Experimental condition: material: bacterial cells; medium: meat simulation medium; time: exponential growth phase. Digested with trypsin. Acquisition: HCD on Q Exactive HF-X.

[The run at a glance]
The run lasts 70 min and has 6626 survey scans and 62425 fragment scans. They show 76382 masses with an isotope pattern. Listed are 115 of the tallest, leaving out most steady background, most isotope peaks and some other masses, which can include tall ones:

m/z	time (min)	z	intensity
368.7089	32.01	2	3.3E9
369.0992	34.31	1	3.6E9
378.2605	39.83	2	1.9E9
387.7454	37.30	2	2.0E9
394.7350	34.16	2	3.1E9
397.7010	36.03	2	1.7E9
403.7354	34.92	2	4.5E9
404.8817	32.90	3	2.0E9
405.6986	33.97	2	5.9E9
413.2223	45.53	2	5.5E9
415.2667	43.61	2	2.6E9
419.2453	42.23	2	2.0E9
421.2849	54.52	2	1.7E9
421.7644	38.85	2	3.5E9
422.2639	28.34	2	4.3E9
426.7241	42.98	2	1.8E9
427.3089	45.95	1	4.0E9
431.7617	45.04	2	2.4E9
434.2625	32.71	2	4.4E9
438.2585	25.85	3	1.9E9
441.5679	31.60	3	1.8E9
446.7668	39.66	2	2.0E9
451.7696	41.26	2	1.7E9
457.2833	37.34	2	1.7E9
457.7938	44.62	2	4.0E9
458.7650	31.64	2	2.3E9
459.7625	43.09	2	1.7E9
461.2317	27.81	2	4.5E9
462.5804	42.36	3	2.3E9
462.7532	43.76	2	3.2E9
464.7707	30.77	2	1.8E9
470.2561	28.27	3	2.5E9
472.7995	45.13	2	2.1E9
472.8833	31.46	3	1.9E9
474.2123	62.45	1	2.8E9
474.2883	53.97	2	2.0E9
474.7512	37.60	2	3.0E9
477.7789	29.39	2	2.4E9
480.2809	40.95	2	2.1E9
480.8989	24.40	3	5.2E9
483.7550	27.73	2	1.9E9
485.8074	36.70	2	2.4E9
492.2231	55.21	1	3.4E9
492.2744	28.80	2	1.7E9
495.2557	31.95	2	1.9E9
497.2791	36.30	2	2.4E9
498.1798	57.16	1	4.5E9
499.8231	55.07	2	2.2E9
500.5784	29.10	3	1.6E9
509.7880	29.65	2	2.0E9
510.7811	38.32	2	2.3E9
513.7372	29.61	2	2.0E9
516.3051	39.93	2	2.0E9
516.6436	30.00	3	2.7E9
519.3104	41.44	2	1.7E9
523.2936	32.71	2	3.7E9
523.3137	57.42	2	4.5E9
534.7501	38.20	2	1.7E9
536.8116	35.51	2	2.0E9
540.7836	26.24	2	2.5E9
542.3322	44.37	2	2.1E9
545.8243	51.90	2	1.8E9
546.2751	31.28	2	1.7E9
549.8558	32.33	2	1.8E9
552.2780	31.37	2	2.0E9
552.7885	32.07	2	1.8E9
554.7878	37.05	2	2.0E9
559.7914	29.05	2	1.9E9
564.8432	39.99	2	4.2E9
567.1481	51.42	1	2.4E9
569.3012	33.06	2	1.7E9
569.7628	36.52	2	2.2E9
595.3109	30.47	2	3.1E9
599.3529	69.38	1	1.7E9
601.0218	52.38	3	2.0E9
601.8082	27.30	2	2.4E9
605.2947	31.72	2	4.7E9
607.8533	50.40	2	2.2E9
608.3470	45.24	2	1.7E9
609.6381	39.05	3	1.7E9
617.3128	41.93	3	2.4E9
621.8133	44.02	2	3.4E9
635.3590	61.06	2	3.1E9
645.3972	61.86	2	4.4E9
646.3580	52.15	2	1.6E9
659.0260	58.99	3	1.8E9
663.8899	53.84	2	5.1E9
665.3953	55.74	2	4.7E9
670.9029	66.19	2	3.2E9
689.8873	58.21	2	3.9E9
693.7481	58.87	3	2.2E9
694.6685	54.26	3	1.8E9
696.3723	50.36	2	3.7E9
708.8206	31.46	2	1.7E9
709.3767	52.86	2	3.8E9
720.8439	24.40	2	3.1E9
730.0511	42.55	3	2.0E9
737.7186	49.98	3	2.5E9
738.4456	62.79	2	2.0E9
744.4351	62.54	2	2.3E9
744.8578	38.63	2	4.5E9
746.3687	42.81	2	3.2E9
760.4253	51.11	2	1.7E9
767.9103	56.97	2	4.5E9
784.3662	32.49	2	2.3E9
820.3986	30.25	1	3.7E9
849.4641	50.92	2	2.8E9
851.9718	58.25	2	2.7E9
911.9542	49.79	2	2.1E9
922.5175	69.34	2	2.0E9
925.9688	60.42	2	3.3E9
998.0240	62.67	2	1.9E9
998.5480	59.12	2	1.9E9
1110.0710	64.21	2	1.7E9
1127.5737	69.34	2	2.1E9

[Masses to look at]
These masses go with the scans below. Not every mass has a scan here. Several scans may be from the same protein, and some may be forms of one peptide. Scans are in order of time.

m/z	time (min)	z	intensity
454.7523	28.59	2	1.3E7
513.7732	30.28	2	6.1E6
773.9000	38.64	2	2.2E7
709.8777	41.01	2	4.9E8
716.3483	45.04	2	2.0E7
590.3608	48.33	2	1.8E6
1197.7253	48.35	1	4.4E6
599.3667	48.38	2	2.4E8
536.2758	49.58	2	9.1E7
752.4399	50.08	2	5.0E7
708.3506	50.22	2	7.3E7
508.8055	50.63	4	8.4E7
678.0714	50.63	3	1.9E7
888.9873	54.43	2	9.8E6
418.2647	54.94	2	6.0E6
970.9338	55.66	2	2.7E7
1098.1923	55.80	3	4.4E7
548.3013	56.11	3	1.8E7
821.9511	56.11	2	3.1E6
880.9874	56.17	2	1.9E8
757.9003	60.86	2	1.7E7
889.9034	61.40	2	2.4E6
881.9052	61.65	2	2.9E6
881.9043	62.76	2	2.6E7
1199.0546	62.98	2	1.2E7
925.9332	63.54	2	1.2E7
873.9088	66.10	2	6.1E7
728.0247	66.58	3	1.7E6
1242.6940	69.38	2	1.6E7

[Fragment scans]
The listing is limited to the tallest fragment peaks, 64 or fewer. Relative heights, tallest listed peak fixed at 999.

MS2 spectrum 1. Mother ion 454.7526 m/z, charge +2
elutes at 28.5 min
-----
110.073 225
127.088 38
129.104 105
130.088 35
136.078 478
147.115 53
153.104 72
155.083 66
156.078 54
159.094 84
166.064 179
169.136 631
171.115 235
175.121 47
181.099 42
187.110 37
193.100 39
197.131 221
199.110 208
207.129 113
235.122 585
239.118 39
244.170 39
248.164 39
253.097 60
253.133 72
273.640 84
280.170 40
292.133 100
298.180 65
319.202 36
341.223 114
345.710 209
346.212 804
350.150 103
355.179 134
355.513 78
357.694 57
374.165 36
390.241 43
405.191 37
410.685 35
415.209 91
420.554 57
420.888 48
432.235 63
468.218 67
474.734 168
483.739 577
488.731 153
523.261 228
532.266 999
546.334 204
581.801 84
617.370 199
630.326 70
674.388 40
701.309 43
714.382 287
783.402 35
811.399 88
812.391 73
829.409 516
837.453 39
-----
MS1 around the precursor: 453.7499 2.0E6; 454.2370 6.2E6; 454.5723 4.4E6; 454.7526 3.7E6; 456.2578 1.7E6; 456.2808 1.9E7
Possible identities:
* AGYAGVAATK - 90%
Protein: NADH:ubiquinone reductase (non-electrogenic) (RAK27_12665, A0AAW9KBH1)
Peak assignments: 129.10 is y1-H2O, 130.09 is y1-NH3, 136.08 is imm. Y, 147.12 is y1, 248.16 is y2, 292.13 is b3, 319.20 is y3, 390.24 is y4, 546.33 is y6, 617.37 is y7, 837.45 is y9

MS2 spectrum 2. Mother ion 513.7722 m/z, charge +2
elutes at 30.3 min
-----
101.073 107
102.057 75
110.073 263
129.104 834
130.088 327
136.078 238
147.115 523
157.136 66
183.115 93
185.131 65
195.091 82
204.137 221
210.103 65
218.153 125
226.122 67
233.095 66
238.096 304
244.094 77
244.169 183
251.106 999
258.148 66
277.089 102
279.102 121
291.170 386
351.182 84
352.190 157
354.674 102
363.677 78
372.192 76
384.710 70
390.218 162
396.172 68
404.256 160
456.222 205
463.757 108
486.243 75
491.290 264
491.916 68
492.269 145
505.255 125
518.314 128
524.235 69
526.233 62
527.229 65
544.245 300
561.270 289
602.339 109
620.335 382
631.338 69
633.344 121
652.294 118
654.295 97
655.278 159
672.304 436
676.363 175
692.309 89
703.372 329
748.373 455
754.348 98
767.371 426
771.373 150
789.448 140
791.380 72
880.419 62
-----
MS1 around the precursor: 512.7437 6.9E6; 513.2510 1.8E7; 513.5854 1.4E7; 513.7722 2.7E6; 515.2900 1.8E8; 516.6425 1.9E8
Possible identities:
* [Carbamyl]-GHIEETVAK - 85%
Protein: NADH:ubiquinone reductase (non-electrogenic) (RAK27_12665, A0AAW9KBH1)
Peak assignments: 102.06 is imm. E, 110.07 is imm. H, 129.10 is y1-H2O, 130.09 is y1-NH3, 147.12 is y1, 210.10 is a2, 218.15 is y2, 238.10 is b2, 351.18 is b3, 463.76 is y8(2+), 505.26 is precursor-NH3(2+), 676.36 is y6, 692.31 is b6-H2O, 789.45 is y7, 791.38 is b7-H2O

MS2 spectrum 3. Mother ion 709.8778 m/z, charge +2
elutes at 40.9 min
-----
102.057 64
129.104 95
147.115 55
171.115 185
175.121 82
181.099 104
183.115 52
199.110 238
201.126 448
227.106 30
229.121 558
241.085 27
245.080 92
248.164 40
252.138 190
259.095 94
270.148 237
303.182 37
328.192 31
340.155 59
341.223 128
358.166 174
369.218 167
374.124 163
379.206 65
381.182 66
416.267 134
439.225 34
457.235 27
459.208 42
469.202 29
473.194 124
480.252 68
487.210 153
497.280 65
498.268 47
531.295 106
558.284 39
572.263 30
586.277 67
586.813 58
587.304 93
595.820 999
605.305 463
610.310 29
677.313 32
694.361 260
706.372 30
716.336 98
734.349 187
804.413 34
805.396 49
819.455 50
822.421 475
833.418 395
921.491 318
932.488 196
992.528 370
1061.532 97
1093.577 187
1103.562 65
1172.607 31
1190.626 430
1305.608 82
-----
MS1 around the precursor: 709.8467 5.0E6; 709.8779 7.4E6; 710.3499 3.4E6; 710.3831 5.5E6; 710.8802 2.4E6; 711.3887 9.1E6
Possible identities:
* VEPTAVQYDLQR - 99%
Protein: NADH:ubiquinone reductase (non-electrogenic) (RAK27_12665, A0AAW9KBH1)
Peak assignments: 102.06 is imm. E, 171.12 is int(AV), 175.12 is y1, 181.10 is int(PT-H2O), 199.11 is int(PT), 201.13 is a2, 227.11 is int(EP), 229.12 is b2, 252.14 is int(PTA-H2O), 270.15 is int(PTA), 303.18 is y2, 369.22 is int(PTAV), 416.27 is y3, 480.25 is b5-H2O, 497.28 is int(PTAVQ), 498.27 is b5, 531.30 is y4, 586.81 is y10-H2O(2+), 587.30 is y10-NH3(2+), 595.82 is y10(2+), 694.36 is y5, 804.41 is y6-H2O, 805.40 is y6-NH3, 822.42 is y6, 921.49 is y7, 992.53 is y8, 1093.58 is y9, 1190.63 is y10
Probably mixed in: IDEEVVEPEMTK (2+, m/z 709.85): 147.12 is y1, 248.16 is y2, 358.17 is b3, 379.21 is y3, 487.21 is b4, 586.28 is b5, 605.31 is y5, 734.35 is y6, 833.42 is y7, 932.49 is y8, 1061.53 is y9, 1305.61 is y11

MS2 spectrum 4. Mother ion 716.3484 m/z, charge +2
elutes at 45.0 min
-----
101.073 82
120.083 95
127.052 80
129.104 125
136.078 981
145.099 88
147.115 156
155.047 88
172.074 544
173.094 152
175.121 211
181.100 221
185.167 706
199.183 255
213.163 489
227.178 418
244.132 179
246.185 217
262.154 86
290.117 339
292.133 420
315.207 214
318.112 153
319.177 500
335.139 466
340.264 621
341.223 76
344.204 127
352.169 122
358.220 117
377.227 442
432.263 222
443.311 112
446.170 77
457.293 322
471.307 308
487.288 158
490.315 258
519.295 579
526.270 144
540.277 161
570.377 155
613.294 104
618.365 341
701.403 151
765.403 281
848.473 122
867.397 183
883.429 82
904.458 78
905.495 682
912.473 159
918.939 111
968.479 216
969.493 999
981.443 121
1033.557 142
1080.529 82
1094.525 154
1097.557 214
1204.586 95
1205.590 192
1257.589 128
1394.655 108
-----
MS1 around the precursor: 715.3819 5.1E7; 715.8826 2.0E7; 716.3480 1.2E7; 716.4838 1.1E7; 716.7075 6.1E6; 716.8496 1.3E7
Possible identities:
* GNYQGFM[Oxidation]VSIGSR - 99%
Protein: NADH:ubiquinone reductase (non-electrogenic) (RAK27_12665, A0AAW9KBH1)
Peak assignments: 101.07 is imm. Q, 120.08 is imm. F, 136.08 is imm. Y, 155.05 is b2-NH3, 172.07 is b2, 175.12 is y1, 262.15 is y2, 318.11 is b3-NH3, 319.18 is y3, 335.14 is b3, 432.26 is y4, 446.17 is b4-NH3, 519.30 is y5, 540.28 is y10-H2O(2+), 618.37 is y6, 701.40 is y7-CH4SO, 765.40 is y7, 848.47 is y8-CH4SO, 905.50 is y9-CH4SO, 912.47 is y8, 969.49 is y9, 1033.56 is y10-CH4SO, 1080.53 is y10-NH3, 1097.56 is y10
Probably mixed in: LVVATGNVHYLNPEDSTYR (3+, m/z 716.71): 213.16 is b2, 526.27 is y4, 867.40 is y7, 981.44 is y8, 1094.53 is y9, 1257.59 is y10, 1394.66 is y11

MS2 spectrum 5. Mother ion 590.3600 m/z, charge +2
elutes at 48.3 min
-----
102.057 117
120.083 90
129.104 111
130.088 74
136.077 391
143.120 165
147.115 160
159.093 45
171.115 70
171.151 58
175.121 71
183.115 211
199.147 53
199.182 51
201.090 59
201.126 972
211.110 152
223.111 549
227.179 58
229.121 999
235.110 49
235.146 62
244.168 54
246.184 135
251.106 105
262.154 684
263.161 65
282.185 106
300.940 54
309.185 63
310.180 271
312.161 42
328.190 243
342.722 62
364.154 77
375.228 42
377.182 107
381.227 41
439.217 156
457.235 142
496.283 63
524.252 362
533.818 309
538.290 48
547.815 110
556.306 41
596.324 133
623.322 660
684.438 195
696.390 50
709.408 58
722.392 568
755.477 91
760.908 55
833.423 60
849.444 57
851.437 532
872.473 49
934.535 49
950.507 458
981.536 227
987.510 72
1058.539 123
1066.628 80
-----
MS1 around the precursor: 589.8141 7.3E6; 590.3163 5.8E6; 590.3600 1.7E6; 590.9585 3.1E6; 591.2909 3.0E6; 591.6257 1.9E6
Possible identities:
* ILTD[Dehydrated]APIVEVK - 20%
* ILT[Dehydrated]DAPIVEVK - 20%
The peaks do not settle the modification site.
Protein: NADH:ubiquinone reductase (non-electrogenic) (RAK27_12665, A0AAW9KBH1), if the peptide is right
Peak assignments (first sequence): 102.06 is imm. E, 129.10 is y1-H2O, 130.09 is y1-NH3, 147.12 is y1, 199.18 is a2, 227.18 is b2, 246.18 is y2, 342.72 is y6(2+), 375.23 is y3, 496.28 is b5, 533.82 is y10(2+), 684.44 is y6, 755.48 is y7, 934.54 is b9, 1066.63 is y10

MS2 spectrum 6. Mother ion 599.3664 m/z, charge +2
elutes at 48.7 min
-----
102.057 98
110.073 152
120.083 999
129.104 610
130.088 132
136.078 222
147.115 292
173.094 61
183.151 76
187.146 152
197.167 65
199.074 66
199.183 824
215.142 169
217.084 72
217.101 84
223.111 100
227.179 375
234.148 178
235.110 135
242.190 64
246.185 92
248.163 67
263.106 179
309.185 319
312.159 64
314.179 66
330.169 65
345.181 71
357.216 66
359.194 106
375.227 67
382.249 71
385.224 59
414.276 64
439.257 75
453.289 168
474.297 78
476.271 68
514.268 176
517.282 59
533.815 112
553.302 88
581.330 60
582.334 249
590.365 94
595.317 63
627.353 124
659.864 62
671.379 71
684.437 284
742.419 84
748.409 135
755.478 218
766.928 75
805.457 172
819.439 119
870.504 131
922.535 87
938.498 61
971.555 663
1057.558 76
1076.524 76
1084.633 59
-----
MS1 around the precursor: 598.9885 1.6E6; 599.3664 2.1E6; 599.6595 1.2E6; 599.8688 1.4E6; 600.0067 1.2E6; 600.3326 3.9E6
Possible identities:
* ILTDAPIVEVK - 99%
Protein: NADH:ubiquinone reductase (non-electrogenic) (RAK27_12665, A0AAW9KBH1)
Peak assignments: 102.06 is imm. E, 129.10 is y1-H2O, 130.09 is y1-NH3, 147.12 is y1, 199.18 is a2, 227.18 is b2, 246.19 is y2, 312.16 is int(LTD-H2O), 330.17 is int(LTD), 357.22 is y3-H2O, 375.23 is y3, 474.30 is y4, 533.82 is y10-H2O(2+), 590.37 is precursor-H2O(2+), 684.44 is y6, 755.48 is y7, 870.50 is y8, 971.56 is y9, 1084.63 is y10

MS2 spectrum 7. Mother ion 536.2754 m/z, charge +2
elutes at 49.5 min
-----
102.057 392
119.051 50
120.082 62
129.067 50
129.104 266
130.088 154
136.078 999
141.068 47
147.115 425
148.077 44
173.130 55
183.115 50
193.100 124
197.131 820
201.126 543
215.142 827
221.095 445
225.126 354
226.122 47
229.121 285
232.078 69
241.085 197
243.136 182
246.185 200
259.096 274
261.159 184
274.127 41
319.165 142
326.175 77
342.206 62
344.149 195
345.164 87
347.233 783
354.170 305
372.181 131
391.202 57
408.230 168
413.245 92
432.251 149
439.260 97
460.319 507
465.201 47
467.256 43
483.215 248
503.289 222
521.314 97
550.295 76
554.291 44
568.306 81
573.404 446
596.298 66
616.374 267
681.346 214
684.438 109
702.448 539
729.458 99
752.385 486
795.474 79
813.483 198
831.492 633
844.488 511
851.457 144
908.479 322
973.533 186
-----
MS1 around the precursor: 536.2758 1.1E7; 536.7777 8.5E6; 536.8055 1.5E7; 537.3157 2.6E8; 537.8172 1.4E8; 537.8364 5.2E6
Possible identities:
* YGVAC[Carbamidomethyl]LFNK - 99%
Protein: NADH:ubiquinone reductase (non-electrogenic) (RAK27_12665, A0AAW9KBH1)
Peak assignments: 120.08 is imm. F, 129.10 is y1-H2O, 130.09 is y1-NH3, 136.08 is imm. Y, 147.12 is y1, 193.10 is a2, 221.10 is b2, 261.16 is y2, 345.16 is int(AC[Carbamidomethyl]L), 391.20 is b4, 408.23 is y3, 521.31 is y4, 681.35 is y5, 752.39 is y6, 851.46 is y7, 908.48 is y8
Probably mixed in: VEDILALGDK (2+, m/z 536.81): 229.12 is b2, 319.17 is y3, 344.15 is b3, 432.25 is y4, 503.29 is y5, 616.37 is y6, 729.46 is y7, 844.49 is y8, 973.53 is y9

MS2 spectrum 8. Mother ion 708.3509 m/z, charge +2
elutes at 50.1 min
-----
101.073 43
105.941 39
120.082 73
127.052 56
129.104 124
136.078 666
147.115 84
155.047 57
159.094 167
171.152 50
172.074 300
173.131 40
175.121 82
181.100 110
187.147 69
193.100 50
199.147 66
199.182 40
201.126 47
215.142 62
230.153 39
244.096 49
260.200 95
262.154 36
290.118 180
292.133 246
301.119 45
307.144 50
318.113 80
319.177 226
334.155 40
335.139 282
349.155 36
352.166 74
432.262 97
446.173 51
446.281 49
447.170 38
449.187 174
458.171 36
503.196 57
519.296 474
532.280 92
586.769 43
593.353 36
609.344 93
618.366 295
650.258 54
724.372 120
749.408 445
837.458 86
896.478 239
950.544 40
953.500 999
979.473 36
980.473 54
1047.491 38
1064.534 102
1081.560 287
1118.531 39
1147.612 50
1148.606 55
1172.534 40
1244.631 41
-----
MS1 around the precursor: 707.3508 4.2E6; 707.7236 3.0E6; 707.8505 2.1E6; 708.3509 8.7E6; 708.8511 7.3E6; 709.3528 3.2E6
Relative to scan 4, this peptide measures about 15.99 Da lighter. Recurring here: scan 4's b2, b3, y1, y2, y3, y4, y5 and y6. Shifted by that mass: that scan's y7 to 749.41, y8 to 896.48, y9 to 953.50, y10 to 1081.56.
Possible identities:
* GNYQGFMVSIGSR - 99%
Protein: NADH:ubiquinone reductase (non-electrogenic) (RAK27_12665, A0AAW9KBH1)
Peak assignments: 101.07 is imm. Q, 120.08 is imm. F, 136.08 is imm. Y, 155.05 is b2-NH3, 172.07 is b2, 173.13 is int(SI-CO), 175.12 is y1, 201.13 is int(SI), 262.15 is y2, 292.13 is int(YQ), 307.14 is a3, 318.11 is b3-NH3, 319.18 is y3, 335.14 is b3, 349.16 is int(YQG), 432.26 is y4, 446.17 is b4-NH3, 503.20 is b5-NH3, 519.30 is y5, 532.28 is y10-H2O(2+), 618.37 is y6, 749.41 is y7, 896.48 is y8, 953.50 is y9, 1064.53 is y10-NH3, 1081.56 is y10, 1244.63 is y11

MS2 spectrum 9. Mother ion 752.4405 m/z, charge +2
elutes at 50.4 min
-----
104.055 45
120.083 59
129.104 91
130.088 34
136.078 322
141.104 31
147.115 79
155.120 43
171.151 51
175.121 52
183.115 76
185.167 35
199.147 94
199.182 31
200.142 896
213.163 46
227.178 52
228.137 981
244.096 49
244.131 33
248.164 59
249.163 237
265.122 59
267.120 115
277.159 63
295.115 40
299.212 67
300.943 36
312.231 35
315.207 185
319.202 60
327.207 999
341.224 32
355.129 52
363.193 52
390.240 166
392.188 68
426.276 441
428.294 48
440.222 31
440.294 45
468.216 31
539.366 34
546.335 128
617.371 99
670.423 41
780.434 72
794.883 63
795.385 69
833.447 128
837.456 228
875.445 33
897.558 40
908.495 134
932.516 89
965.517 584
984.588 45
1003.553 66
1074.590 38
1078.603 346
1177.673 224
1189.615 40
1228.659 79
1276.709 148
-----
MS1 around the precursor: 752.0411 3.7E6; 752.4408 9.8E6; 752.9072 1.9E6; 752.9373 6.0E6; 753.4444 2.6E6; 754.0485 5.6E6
Relative to scan 1, this peptide measures about 595.38 Da heavier. The peaks in common include that scan's y1, y2, y3, y4, y6, y7 and y9.
Possible identities:
* NIVVIGAGYAGVAATK - 99%
Protein: NADH:ubiquinone reductase (non-electrogenic) (RAK27_12665, A0AAW9KBH1)
Peak assignments: 129.10 is y1-H2O, 130.09 is y1-NH3, 136.08 is imm. Y, 147.12 is y1, 171.15 is int(VV-CO), 185.17 is int(IV-CO), 199.15 is int(VV), 200.14 is a2, 213.16 is int(IV), 228.14 is b2, 244.13 is int(AAT), 248.16 is y2, 299.21 is a3, 312.23 is int(IVV), 319.20 is y3, 327.21 is b3, 341.22 is int(VIGA), 390.24 is y4, 426.28 is b4, 539.37 is b5, 546.34 is y6, 617.37 is y7, 780.43 is y8, 837.46 is y9, 908.50 is y10, 965.52 is y11, 1078.60 is y12, 1177.67 is y13

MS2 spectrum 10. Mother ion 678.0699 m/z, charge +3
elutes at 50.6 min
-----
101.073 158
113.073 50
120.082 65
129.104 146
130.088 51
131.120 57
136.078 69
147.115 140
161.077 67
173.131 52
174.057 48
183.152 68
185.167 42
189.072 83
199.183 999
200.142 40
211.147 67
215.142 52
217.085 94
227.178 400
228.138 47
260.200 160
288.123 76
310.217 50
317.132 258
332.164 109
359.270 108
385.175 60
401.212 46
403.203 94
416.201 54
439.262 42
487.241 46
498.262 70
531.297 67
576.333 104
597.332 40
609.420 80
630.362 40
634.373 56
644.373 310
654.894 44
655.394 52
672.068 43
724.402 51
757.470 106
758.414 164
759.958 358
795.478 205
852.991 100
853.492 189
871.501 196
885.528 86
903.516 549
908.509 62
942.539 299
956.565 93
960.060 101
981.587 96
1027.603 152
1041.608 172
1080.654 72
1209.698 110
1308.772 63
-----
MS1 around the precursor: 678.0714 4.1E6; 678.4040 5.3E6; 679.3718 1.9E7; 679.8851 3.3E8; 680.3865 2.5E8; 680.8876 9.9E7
Against scan 6, this peptide measures about 834.47 Da heavier. Shared peaks include scan 6's b2 and y1. Shifted by that mass: scan 6's y2 to 1080.65 (y9 here), y3 to 1209.70 (y10 here), y4 to 1308.77 (y11 here).
Possible identities:
* ILTDAPIVEVKEDHIVLK - 99%
Protein: NADH:ubiquinone reductase (non-electrogenic) (RAK27_12665, A0AAW9KBH1)
Peak assignments: 129.10 is y1-H2O, 130.09 is y1-NH3, 147.12 is y1, 183.15 is int(PI-CO), 199.18 is a2, 211.15 is int(PI), 215.14 is int(LT), 217.09 is int(TD), 227.18 is b2, 260.20 is y2, 288.12 is int(TDA), 310.22 is b3-H2O, 359.27 is y3, 385.18 is int(TDAP), 439.26 is int(PIVE), 609.42 is y5, 672.07 is precursor-H2O(3+), 759.96 is y13(2+), 795.48 is y14(2+), 852.99 is y15(2+), 853.49 is y7, 903.52 is y16(2+), 960.06 is y17(2+), 981.59 is y8, 1080.65 is y9, 1209.70 is y10, 1308.77 is y11

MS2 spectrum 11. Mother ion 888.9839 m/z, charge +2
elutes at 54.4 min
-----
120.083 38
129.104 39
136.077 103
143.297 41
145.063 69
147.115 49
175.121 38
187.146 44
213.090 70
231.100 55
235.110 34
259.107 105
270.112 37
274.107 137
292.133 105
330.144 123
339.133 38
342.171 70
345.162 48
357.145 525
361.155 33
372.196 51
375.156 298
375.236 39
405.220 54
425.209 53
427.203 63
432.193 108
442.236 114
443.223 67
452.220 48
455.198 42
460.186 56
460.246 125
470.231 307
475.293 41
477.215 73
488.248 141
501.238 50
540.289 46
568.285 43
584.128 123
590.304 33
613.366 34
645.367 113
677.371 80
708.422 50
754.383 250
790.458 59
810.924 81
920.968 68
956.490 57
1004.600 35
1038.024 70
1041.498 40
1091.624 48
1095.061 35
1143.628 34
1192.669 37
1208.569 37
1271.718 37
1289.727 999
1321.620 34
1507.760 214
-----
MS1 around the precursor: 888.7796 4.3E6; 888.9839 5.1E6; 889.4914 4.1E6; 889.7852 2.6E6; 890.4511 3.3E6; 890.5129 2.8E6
Possible identities:
* SGETIPTSTLIW[Oxidation]TAGVK - 90%
Protein: NADH:ubiquinone reductase (non-electrogenic) (RAK27_12665, A0AAW9KBH1)
Peak assignments: 129.10 is y1-H2O, 145.06 is b2, 147.12 is y1, 213.09 is int(ET-H2O), 231.10 is int(ET), 274.11 is b3, 357.15 is b4-H2O, 375.16 is b4, 432.19 is int(W[Oxidation]TAG), 470.23 is b5-H2O, 475.29 is y5, 613.37 is int(PTSTLI), 645.37 is y12(2+), 677.37 is y6, 790.46 is y7, 1004.60 is y9, 1091.62 is y10, 1192.67 is y11, 1271.72 is y12-H2O, 1289.73 is y12

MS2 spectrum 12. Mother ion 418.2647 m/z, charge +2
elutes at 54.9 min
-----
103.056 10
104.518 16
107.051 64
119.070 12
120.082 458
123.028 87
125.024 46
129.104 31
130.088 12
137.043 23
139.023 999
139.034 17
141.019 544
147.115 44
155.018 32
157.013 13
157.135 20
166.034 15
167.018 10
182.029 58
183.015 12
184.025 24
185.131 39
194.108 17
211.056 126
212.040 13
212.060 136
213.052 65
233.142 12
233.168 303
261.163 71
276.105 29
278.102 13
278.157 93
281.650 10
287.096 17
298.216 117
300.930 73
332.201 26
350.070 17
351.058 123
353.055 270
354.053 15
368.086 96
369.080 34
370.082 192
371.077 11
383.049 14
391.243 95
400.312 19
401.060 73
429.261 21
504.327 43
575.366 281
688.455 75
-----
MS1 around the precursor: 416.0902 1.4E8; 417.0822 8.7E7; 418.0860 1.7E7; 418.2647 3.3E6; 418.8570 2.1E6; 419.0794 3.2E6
Possible identities:
* FLAILMK - 99%
Protein: NADH:ubiquinone reductase (non-electrogenic) (RAK27_12665, A0AAW9KBH1)
Peak assignments: 120.08 is imm. F, 129.10 is y1-H2O, 130.09 is y1-NH3, 147.12 is y1, 233.17 is a2, 261.16 is b2, 278.16 is y2, 298.22 is int(LAI), 332.20 is b3, 391.24 is y3, 429.26 is int(AILM), 504.33 is y4, 575.37 is y5, 688.46 is y6

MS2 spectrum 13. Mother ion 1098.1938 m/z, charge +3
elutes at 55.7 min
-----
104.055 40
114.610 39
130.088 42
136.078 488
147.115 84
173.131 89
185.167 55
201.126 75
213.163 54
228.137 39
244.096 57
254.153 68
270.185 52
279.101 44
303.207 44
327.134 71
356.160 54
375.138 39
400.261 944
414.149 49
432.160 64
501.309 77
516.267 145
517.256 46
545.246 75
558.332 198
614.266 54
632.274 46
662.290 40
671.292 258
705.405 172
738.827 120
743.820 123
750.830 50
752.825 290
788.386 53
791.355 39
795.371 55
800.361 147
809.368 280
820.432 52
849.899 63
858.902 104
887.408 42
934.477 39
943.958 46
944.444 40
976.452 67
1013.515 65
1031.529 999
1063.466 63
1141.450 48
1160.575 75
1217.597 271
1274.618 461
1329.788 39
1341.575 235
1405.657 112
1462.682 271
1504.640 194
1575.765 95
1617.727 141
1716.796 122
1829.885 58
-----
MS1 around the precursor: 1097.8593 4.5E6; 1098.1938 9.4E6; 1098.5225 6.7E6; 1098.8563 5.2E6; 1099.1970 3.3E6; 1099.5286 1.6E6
Possible identities:
* TVTTEHGSYSYDYLVLGMGGEPNDFGTPGVK selected as M+1 - 99%
Protein: NADH:ubiquinone reductase (non-electrogenic) (RAK27_12665, A0AAW9KBH1)
Peak assignments: 104.06 is imm. M, 130.09 is y1-NH3, 136.08 is imm. Y, 147.12 is y1, 173.13 is a2, 185.17 is int(LV-CO), 201.13 is b2, 213.16 is int(LV), 244.10 is int(GGE), 254.15 is int(PGV), 270.19 is int(VLG), 279.10 is int(YD), 303.21 is y3, 327.13 is int(PND), 375.14 is int(MGGE), 400.26 is y4, 501.31 is y5, 516.27 is y10(2+), 558.33 is y6, 632.27 is int(PNDFGT), 662.29 is b12-H2O(2+), 671.29 is b12(2+), 705.41 is y7, 743.82 is b13-H2O(2+), 752.83 is b13(2+), 788.39 is y16(2+), 795.37 is b8-H2O, 800.36 is b14-H2O(2+), 809.37 is b14(2+), 820.43 is y8, 849.90 is b15-H2O(2+), 858.90 is b15(2+), 934.48 is y9, 943.96 is b17(2+), 976.45 is b9, 1013.52 is y10-H2O, 1031.53 is y10, 1160.58 is y11, 1217.60 is y12, 1274.62 is y13, 1341.58 is b12, 1405.66 is y14, 1462.68 is y15, 1504.64 is b13, 1575.77 is y16, 1617.73 is b14, 1716.80 is b15, 1829.89 is b16

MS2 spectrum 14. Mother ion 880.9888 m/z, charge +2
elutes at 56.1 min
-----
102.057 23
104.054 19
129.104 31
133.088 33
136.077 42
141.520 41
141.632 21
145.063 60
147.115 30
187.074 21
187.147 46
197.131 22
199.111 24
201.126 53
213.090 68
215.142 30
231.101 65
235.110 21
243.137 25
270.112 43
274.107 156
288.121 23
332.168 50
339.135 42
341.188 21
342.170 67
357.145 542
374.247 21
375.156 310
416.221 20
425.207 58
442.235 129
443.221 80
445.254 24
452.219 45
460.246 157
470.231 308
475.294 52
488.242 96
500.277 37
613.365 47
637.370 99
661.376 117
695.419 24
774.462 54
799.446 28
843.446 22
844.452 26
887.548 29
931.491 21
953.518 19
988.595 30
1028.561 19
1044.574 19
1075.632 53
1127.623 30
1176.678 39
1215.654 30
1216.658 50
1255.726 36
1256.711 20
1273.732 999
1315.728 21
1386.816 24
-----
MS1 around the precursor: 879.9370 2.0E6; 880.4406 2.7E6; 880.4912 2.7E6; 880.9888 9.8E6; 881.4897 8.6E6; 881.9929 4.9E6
Relative to scan 11, this peptide measures about 15.99 Da lighter. Recurring here: scan 11's b2, b3, b4, y1 and y5. Moved by the same mass: that scan's y6 to 661.38, y7 to 774.46, y9 to 988.60, y10 to 1075.63, y11 to 1176.68.
Possible identities:
* SGETIPTSTLIWTAGVK - 99%
Protein: NADH:ubiquinone reductase (non-electrogenic) (RAK27_12665, A0AAW9KBH1)
Peak assignments: 102.06 is imm. E, 129.10 is y1-H2O, 145.06 is b2, 147.12 is y1, 187.07 is int(GE), 187.15 is int(TI-CO), 197.13 is int(TI-H2O), 199.11 is int(PT), 213.09 is int(ET-H2O), 215.14 is int(TI), 231.10 is int(ET), 270.11 is int(GET-H2O), 274.11 is b3, 288.12 is int(GET), 357.15 is b4-H2O, 374.25 is y4, 375.16 is b4, 460.25 is a5, 470.23 is b5-H2O, 475.29 is y5, 488.24 is b5, 500.28 is int(PTSTL), 613.37 is int(PTSTLI), 637.37 is y12(2+), 661.38 is y6, 774.46 is y7, 887.55 is y8, 988.60 is y9, 1075.63 is y10, 1176.68 is y11, 1255.73 is y12-H2O, 1256.71 is y12-NH3, 1273.73 is y12, 1386.82 is y13

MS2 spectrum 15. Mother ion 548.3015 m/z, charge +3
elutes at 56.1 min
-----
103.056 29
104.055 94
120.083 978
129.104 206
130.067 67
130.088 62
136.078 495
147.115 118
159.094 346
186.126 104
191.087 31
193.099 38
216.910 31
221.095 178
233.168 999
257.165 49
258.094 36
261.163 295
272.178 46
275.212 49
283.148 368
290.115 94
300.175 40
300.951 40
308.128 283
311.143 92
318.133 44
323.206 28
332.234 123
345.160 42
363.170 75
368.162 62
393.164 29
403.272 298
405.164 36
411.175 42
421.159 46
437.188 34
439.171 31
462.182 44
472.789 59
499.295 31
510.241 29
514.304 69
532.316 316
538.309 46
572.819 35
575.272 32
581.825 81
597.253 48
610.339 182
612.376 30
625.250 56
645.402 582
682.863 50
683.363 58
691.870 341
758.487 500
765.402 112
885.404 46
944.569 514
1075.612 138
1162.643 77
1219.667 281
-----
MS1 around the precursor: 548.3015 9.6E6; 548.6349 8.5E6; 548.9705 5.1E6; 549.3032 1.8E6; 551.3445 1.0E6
Possible identities:
* IFYGSMWLLEAGKK - 99%
Protein: NADH:ubiquinone reductase (non-electrogenic) (RAK27_12665, A0AAW9KBH1)
Peak assignments: 104.06 is imm. M, 120.08 is imm. F, 129.10 is y1-H2O, 130.09 is y1-NH3, 136.08 is imm. Y, 147.12 is y1, 159.09 is imm. W, 186.13 is int(GK), 193.10 is int(YG-CO), 221.10 is int(YG), 233.17 is a2, 257.17 is int(AGK), 261.16 is b2, 272.18 is int(WL-CO), 275.21 is y2, 283.15 is int(FY-CO), 290.12 is int(YGS-H2O), 300.18 is int(WL), 308.13 is int(YGS), 311.14 is int(FY), 318.13 is int(MW), 323.21 is y6(2+), 332.23 is y3, 403.27 is y4, 405.16 is int(SMW), 439.17 is int(YGSM), 472.79 is y8(2+), 514.30 is y5-H2O, 532.32 is y5, 538.31 is y9(2+), 572.82 is y10-H2O(2+), 581.83 is y10(2+), 610.34 is y11(2+), 645.40 is y6, 682.86 is y12-H2O(2+), 683.36 is y12-NH3(2+), 691.87 is y12(2+), 758.49 is y7, 765.40 is y13(2+), 885.40 is b7, 944.57 is y8, 1075.61 is y9, 1162.64 is y10, 1219.67 is y11

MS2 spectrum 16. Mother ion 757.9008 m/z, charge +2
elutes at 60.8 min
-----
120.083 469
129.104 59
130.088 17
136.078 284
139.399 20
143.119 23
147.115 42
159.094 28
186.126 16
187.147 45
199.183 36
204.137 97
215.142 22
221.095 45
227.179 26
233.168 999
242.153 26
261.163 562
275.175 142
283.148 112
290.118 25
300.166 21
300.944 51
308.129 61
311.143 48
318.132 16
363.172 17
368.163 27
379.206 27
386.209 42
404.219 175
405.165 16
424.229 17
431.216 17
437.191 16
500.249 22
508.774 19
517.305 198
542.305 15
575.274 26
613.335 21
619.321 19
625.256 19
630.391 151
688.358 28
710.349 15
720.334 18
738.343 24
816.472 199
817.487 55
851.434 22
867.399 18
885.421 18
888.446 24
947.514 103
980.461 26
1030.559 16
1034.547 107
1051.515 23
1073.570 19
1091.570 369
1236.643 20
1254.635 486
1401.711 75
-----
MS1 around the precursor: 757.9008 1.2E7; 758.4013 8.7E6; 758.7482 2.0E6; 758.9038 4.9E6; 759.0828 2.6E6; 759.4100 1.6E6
Compared with scan 15, this peptide measures about 128.10 Da lighter. Recurring here: scan 15's b2 and y1. Moved by the same mass: that scan's y3 to 204.14 (y2 here), y4 to 275.18 (y3 here), y5 to 404.22 (y4 here), y6 to 517.31 (y5 here), y7 to 630.39 (y6 here).
Possible identities:
* IFYGSMWLLEAGK - 99%
Protein: NADH:ubiquinone reductase (non-electrogenic) (RAK27_12665, A0AAW9KBH1)
Peak assignments: 120.08 is imm. F, 129.10 is y1-H2O, 130.09 is y1-NH3, 136.08 is imm. Y, 147.12 is y1, 159.09 is imm. W, 186.13 is y2-H2O, 199.18 is int(LL-CO), 204.14 is y2, 221.10 is int(YG), 227.18 is int(LL), 233.17 is a2, 261.16 is b2, 275.18 is y3, 283.15 is int(FY-CO), 290.12 is int(YGS-H2O), 308.13 is int(YGS), 311.14 is int(FY), 318.13 is int(MW), 368.16 is int(FYG), 386.21 is y4-H2O, 404.22 is y4, 405.17 is int(SMW), 424.23 is b3, 431.22 is int(MWL), 508.77 is y9-H2O(2+), 517.31 is y5, 542.31 is int(WLLE), 630.39 is y6, 816.47 is y7, 867.40 is b7-H2O, 947.51 is y8, 1034.55 is y9, 1091.57 is y10, 1254.64 is y11, 1401.71 is y12

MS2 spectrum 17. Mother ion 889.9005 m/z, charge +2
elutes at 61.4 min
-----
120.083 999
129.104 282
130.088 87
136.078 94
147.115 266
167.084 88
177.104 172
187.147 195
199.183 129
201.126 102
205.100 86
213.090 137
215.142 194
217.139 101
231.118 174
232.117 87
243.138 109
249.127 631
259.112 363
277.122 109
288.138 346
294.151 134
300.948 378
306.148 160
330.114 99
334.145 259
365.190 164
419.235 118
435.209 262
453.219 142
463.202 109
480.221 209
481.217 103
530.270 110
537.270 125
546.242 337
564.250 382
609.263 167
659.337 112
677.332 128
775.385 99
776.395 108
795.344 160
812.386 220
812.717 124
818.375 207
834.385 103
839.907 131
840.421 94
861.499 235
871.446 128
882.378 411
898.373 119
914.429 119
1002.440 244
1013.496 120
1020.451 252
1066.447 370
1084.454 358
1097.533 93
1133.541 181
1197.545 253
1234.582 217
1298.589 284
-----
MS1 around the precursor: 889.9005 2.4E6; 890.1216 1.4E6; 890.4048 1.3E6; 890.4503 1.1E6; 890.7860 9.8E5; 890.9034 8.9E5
Possible identities:
* EFGFTLW[Oxidation]SWEDAM[Oxidation]K - 75%
Protein: NADH:ubiquinone reductase (non-electrogenic) (RAK27_12665, A0AAW9KBH1), if the peptide is right
Peak assignments: 120.08 is imm. F, 129.10 is y1-H2O, 130.09 is y1-NH3, 147.12 is y1, 177.10 is int(FG-CO), 187.15 is int(TL-CO), 205.10 is int(FG), 215.14 is int(TL), 249.13 is a2, 259.11 is b2-H2O, 277.12 is b2, 294.15 is y2, 306.15 is a3, 334.15 is b3, 365.19 is y3, 419.24 is int(GFTL), 453.22 is a4, 463.20 is b4-H2O, 480.22 is y4, 481.22 is b4, 564.25 is b5-H2O, 609.26 is y5, 677.33 is b6-H2O, 795.34 is y6, 818.38 is y7-CH4SO, 882.38 is y7, 1020.45 is y8-CH4SO, 1066.45 is y8-H2O, 1084.45 is y8, 1133.54 is y9-CH4SO, 1197.55 is y9, 1298.59 is y10

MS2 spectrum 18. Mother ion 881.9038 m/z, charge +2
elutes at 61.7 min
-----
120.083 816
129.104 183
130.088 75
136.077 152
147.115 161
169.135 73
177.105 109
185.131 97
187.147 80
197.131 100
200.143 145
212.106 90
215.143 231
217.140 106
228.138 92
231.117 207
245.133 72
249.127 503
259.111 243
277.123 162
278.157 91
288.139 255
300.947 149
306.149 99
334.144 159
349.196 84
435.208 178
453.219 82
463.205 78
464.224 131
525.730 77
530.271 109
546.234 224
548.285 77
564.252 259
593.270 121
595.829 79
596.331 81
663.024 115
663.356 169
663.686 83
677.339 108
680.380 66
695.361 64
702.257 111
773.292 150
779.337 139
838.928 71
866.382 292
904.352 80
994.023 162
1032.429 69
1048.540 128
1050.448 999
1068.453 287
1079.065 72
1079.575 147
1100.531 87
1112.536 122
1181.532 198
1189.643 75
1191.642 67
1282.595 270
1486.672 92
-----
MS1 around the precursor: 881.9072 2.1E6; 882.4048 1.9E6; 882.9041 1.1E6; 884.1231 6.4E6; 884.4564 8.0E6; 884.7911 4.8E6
Possible identities:
* EFGFTLW[Oxidation]SWEDAMK - 99%
Protein: NADH:ubiquinone reductase (non-electrogenic) (RAK27_12665, A0AAW9KBH1)
Peak assignments: 120.08 is imm. F, 129.10 is y1-H2O, 130.09 is y1-NH3, 147.12 is y1, 187.15 is int(TL-CO), 197.13 is int(TL-H2O), 215.14 is int(TL), 249.13 is a2, 259.11 is b2-H2O, 277.12 is b2, 278.16 is y2, 306.15 is a3, 334.14 is b3, 349.20 is y3, 453.22 is int(FGFT), 463.21 is b4-H2O, 464.22 is y4, 525.73 is y8-H2O(2+), 564.25 is b5-H2O, 593.27 is y5, 677.34 is b6-H2O, 866.38 is y7, 1050.45 is y8-H2O, 1068.45 is y8, 1181.53 is y9, 1282.60 is y10, 1486.67 is y12

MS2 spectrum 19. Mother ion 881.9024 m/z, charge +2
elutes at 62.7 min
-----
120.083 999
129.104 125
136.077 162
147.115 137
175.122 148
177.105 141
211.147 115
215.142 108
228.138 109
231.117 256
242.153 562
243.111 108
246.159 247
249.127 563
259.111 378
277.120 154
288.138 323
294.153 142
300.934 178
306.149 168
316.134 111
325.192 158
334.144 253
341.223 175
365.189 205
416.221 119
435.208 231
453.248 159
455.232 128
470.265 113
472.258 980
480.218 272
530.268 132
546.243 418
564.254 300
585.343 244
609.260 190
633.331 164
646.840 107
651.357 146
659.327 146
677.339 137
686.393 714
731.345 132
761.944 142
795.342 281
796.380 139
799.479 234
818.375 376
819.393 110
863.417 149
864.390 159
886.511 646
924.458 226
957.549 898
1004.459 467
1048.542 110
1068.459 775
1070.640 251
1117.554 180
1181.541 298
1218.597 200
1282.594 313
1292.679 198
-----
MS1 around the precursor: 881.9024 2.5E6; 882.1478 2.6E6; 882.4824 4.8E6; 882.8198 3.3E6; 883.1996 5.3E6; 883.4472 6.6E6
Same precursor as scan 18. A modification may sit on another residue here, which would move the fragments between the two sites. Recurring here: that scan's b2, b3, y1, y8, y9 and y10.
Possible identities:
* EFGFTLWSWEDAM[Oxidation]K - 99%
Protein: NADH:ubiquinone reductase (non-electrogenic) (RAK27_12665, A0AAW9KBH1)
Peak assignments: 120.08 is imm. F, 129.10 is y1-H2O, 147.12 is y1, 249.13 is a2, 259.11 is b2-H2O, 277.12 is b2, 294.15 is y2, 306.15 is a3, 316.13 is b3-H2O, 334.14 is b3, 365.19 is y3, 416.22 is y4-CH4SO, 480.22 is y4, 564.25 is b5-H2O, 609.26 is y5, 677.34 is b6-H2O, 731.35 is y6-CH4SO, 795.34 is y6, 818.38 is y7-CH4SO, 863.42 is b7-H2O, 1004.46 is y8-CH4SO, 1068.46 is y8, 1181.54 is y9, 1218.60 is y10-CH4SO, 1282.59 is y10

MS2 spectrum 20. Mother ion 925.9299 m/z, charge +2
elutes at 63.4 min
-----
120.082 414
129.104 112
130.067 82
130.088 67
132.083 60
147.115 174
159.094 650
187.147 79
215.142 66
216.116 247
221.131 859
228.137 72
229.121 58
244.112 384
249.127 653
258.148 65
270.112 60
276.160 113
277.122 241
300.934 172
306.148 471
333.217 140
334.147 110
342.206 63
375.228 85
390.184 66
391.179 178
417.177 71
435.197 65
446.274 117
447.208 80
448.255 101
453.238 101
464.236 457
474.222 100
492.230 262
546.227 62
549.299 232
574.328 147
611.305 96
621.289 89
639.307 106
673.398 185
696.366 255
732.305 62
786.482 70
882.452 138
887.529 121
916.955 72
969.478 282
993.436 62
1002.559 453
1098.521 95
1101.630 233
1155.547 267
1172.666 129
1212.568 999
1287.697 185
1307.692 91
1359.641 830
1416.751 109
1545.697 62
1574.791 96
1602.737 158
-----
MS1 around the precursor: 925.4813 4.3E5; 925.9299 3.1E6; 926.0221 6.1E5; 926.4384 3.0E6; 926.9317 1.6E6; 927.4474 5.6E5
Possible identities:
* TFGWFGGESWFTDSVK - 90%
Protein: NADH:ubiquinone reductase (non-electrogenic) (RAK27_12665, A0AAW9KBH1)
Peak assignments: 120.08 is imm. F, 129.10 is y1-H2O, 130.09 is y1-NH3, 147.12 is y1, 159.09 is imm. W, 216.12 is int(GW-CO), 221.13 is a2, 244.11 is int(GW), 249.13 is b2, 306.15 is b3, 333.22 is y3, 391.18 is int(FGW), 464.24 is a4, 474.22 is b4-H2O, 492.23 is b4, 549.30 is y5, 611.31 is a5, 621.29 is b5-H2O, 639.31 is b5, 696.37 is y6, 882.45 is y7, 969.48 is y8, 1098.52 is y9, 1155.55 is y10, 1212.57 is y11, 1359.64 is y12, 1602.74 is y14
Probably mixed in: FEGTEDAVDTIVQAVEK (2+, m/z 925.97): 276.16 is y2, 277.12 is b2, 375.23 is y3, 574.33 is y5, 673.40 is y6, 786.48 is y7, 887.53 is y8, 1002.56 is y9, 1101.63 is y10, 1172.67 is y11, 1287.70 is y12

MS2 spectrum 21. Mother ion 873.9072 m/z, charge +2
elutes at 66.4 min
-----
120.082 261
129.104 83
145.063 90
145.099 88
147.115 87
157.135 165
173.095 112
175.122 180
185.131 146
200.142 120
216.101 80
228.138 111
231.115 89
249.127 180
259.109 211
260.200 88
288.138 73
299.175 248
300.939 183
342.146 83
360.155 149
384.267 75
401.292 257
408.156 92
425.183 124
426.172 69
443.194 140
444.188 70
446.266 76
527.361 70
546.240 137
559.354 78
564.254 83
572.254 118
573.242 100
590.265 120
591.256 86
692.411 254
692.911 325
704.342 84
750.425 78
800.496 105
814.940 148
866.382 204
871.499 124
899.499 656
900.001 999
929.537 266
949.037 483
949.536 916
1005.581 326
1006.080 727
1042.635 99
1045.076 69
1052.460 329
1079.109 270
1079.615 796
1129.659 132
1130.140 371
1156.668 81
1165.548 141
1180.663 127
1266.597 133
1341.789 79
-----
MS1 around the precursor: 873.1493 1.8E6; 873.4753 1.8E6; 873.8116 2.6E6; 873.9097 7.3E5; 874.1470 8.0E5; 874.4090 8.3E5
Relative to scan 19, this peptide measures about 15.99 Da lighter. Shared peaks include that scan's y1. Moved by the same mass: scan 19's y8 to 1052.46, y9 to 1165.55, y10 to 1266.60.
Possible identities:
* EFGFTLWSWEDAMK - 90%
Protein: NADH:ubiquinone reductase (non-electrogenic) (RAK27_12665, A0AAW9KBH1)
Peak assignments: 120.08 is imm. F, 129.10 is y1-H2O, 147.12 is y1, 249.13 is a2, 259.11 is b2-H2O, 425.18 is y7-NH3(2+), 564.25 is b5-H2O, 866.38 is y7, 1052.46 is y8, 1165.55 is y9, 1266.60 is y10

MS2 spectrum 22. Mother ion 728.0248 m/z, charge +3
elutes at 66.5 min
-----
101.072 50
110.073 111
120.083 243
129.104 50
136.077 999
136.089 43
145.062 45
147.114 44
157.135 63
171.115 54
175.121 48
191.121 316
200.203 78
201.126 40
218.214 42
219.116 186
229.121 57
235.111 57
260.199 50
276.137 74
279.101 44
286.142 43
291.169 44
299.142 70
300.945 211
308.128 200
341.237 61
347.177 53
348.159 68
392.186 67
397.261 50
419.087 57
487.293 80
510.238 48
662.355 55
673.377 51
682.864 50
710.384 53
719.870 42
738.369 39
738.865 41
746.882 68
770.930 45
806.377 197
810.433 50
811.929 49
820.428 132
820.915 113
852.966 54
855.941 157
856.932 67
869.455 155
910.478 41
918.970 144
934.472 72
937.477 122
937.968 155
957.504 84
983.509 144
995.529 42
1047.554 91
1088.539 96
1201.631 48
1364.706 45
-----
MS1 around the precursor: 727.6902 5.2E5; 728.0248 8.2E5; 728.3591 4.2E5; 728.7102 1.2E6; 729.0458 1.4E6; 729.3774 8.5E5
Possible identities:
* SGYYAFQYIMHEFFHIK selected as M+1 - 99%
Protein: NADH:ubiquinone reductase (non-electrogenic) (RAK27_12665, A0AAW9KBH1)
Peak assignments: 101.07 is imm. Q, 110.07 is imm. H, 120.08 is imm. F, 129.10 is y1-H2O, 136.08 is imm. Y, 145.06 is b2, 147.11 is y1, 260.20 is y2, 308.13 is b3, 347.18 is int(AFQ), 397.26 is y3, 510.24 is int(YAFQ), 738.37 is y11-NH3(2+), 738.87 is y11-NH3(2+) M+1, 746.88 is y11(2+), 855.94 is y13(2+), 937.48 is y14(2+), 957.50 is y7, 1088.54 is y8, 1201.63 is y9, 1364.71 is y10

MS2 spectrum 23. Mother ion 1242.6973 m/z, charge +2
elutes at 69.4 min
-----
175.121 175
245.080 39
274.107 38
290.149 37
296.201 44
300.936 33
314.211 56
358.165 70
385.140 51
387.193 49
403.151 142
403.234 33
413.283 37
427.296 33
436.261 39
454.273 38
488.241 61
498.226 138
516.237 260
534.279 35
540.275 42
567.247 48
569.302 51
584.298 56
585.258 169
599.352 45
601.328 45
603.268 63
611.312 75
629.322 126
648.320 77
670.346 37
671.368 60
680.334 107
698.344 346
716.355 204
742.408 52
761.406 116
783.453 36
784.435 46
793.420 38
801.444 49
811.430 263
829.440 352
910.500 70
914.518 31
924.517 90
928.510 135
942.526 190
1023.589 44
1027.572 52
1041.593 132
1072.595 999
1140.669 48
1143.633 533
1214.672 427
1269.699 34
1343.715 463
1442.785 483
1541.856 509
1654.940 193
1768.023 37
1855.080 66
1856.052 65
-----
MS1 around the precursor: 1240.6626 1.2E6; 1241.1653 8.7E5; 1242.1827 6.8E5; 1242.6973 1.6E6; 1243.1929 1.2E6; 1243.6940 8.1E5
Possible identities:
* ISADEISLIVVEAAPTILNMLDR selected as M+1 - 99%
Protein: NADH:ubiquinone reductase (non-electrogenic) (RAK27_12665, A0AAW9KBH1)
Peak assignments: 175.12 is y1, 245.08 is int(DE), 274.11 is int(SAD), 290.15 is y2, 296.20 is int(ISL-H2O), 314.21 is int(ISL), 358.17 is int(DEI), 387.19 is b4, 403.15 is int(SADE), 403.23 is y3, 413.28 is int(SLIV), 427.30 is int(ISLI), 488.24 is a5, 498.23 is b5-H2O, 516.24 is b5, 534.28 is y4, 601.33 is a6, 611.31 is b6-H2O, 629.32 is b6, 648.32 is y5, 698.34 is b7-H2O, 716.36 is b7, 761.41 is y6, 801.44 is a8, 811.43 is b8-H2O, 829.44 is b8, 924.52 is b9-H2O, 942.53 is b9, 1023.59 is b10-H2O, 1041.59 is b10, 1072.60 is y9, 1140.67 is b11, 1143.63 is y10, 1214.67 is y11, 1269.70 is b12, 1343.72 is y12, 1442.79 is y13, 1541.86 is y14, 1654.94 is y15, 1768.02 is y16

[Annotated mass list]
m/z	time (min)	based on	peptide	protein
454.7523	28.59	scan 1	AGYAGVAATK	NADH:ubiquinone reductase (non-electrogenic) (A0AAW9KBH1)
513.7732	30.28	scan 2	[Carbamyl]-GHIEETVAK	NADH:ubiquinone reductase (non-electrogenic) (A0AAW9KBH1)
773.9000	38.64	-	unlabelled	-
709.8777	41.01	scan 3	VEPTAVQYDLQR	NADH:ubiquinone reductase (non-electrogenic) (A0AAW9KBH1)
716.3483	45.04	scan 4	GNYQGFM[Oxidation]VSIGSR	NADH:ubiquinone reductase (non-electrogenic) (A0AAW9KBH1)
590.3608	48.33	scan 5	ILTD[Dehydrated]APIVEVK (only a guess)	NADH:ubiquinone reductase (non-electrogenic) (A0AAW9KBH1), if the peptide is right
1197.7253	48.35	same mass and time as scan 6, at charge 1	ILTDAPIVEVK	NADH:ubiquinone reductase (non-electrogenic) (A0AAW9KBH1)
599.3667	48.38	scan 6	ILTDAPIVEVK	NADH:ubiquinone reductase (non-electrogenic) (A0AAW9KBH1)
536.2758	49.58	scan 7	YGVAC[Carbamidomethyl]LFNK	NADH:ubiquinone reductase (non-electrogenic) (A0AAW9KBH1)
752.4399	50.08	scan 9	NIVVIGAGYAGVAATK	NADH:ubiquinone reductase (non-electrogenic) (A0AAW9KBH1)
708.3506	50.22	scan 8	GNYQGFMVSIGSR	NADH:ubiquinone reductase (non-electrogenic) (A0AAW9KBH1)
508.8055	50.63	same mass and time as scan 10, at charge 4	ILTDAPIVEVKEDHIVLK	NADH:ubiquinone reductase (non-electrogenic) (A0AAW9KBH1)
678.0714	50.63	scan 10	ILTDAPIVEVKEDHIVLK	NADH:ubiquinone reductase (non-electrogenic) (A0AAW9KBH1)
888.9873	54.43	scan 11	SGETIPTSTLIW[Oxidation]TAGVK	NADH:ubiquinone reductase (non-electrogenic) (A0AAW9KBH1)
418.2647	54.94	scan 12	FLAILMK	NADH:ubiquinone reductase (non-electrogenic) (A0AAW9KBH1)
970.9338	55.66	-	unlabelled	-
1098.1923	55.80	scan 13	TVTTEHGSYSYDYLVLGMGGEPNDFGTPGVK selected as M+1	NADH:ubiquinone reductase (non-electrogenic) (A0AAW9KBH1)
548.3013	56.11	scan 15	IFYGSMWLLEAGKK	NADH:ubiquinone reductase (non-electrogenic) (A0AAW9KBH1)
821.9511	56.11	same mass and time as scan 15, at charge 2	IFYGSMWLLEAGKK	NADH:ubiquinone reductase (non-electrogenic) (A0AAW9KBH1)
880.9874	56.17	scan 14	SGETIPTSTLIWTAGVK	NADH:ubiquinone reductase (non-electrogenic) (A0AAW9KBH1)
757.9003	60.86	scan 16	IFYGSMWLLEAGK	NADH:ubiquinone reductase (non-electrogenic) (A0AAW9KBH1)
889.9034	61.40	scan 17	EFGFTLW[Oxidation]SWEDAM[Oxidation]K (uncertain)	NADH:ubiquinone reductase (non-electrogenic) (A0AAW9KBH1), if the peptide is right
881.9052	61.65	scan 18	EFGFTLW[Oxidation]SWEDAMK	NADH:ubiquinone reductase (non-electrogenic) (A0AAW9KBH1)
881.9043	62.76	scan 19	EFGFTLWSWEDAM[Oxidation]K	NADH:ubiquinone reductase (non-electrogenic) (A0AAW9KBH1)
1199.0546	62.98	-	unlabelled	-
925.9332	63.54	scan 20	TFGWFGGESWFTDSVK	NADH:ubiquinone reductase (non-electrogenic) (A0AAW9KBH1)
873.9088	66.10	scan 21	EFGFTLWSWEDAMK	NADH:ubiquinone reductase (non-electrogenic) (A0AAW9KBH1)
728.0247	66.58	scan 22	SGYYAFQYIMHEFFHIK selected as M+1	NADH:ubiquinone reductase (non-electrogenic) (A0AAW9KBH1)
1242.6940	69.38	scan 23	ISADEISLIVVEAAPTILNMLDR selected as M+1	NADH:ubiquinone reductase (non-electrogenic) (A0AAW9KBH1)

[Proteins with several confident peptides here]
- Scans 1, 2, 3, 4, 6, 7, 8, 9, 10, 11, 12, 13, 14, 15, 16, 18, 19, 20, 21, 22 and 23: 17 peptides of NADH:ubiquinone reductase (non-electrogenic) (RAK27_12665, A0AAW9KBH1). These scans cover residues 5-20, 57-68, 92-136, 139-147, 192-214, 231-265, 346-367, 373-379, 392-408 and 432-461 of its 620 residues. Scans 5 and 17 may belong here too.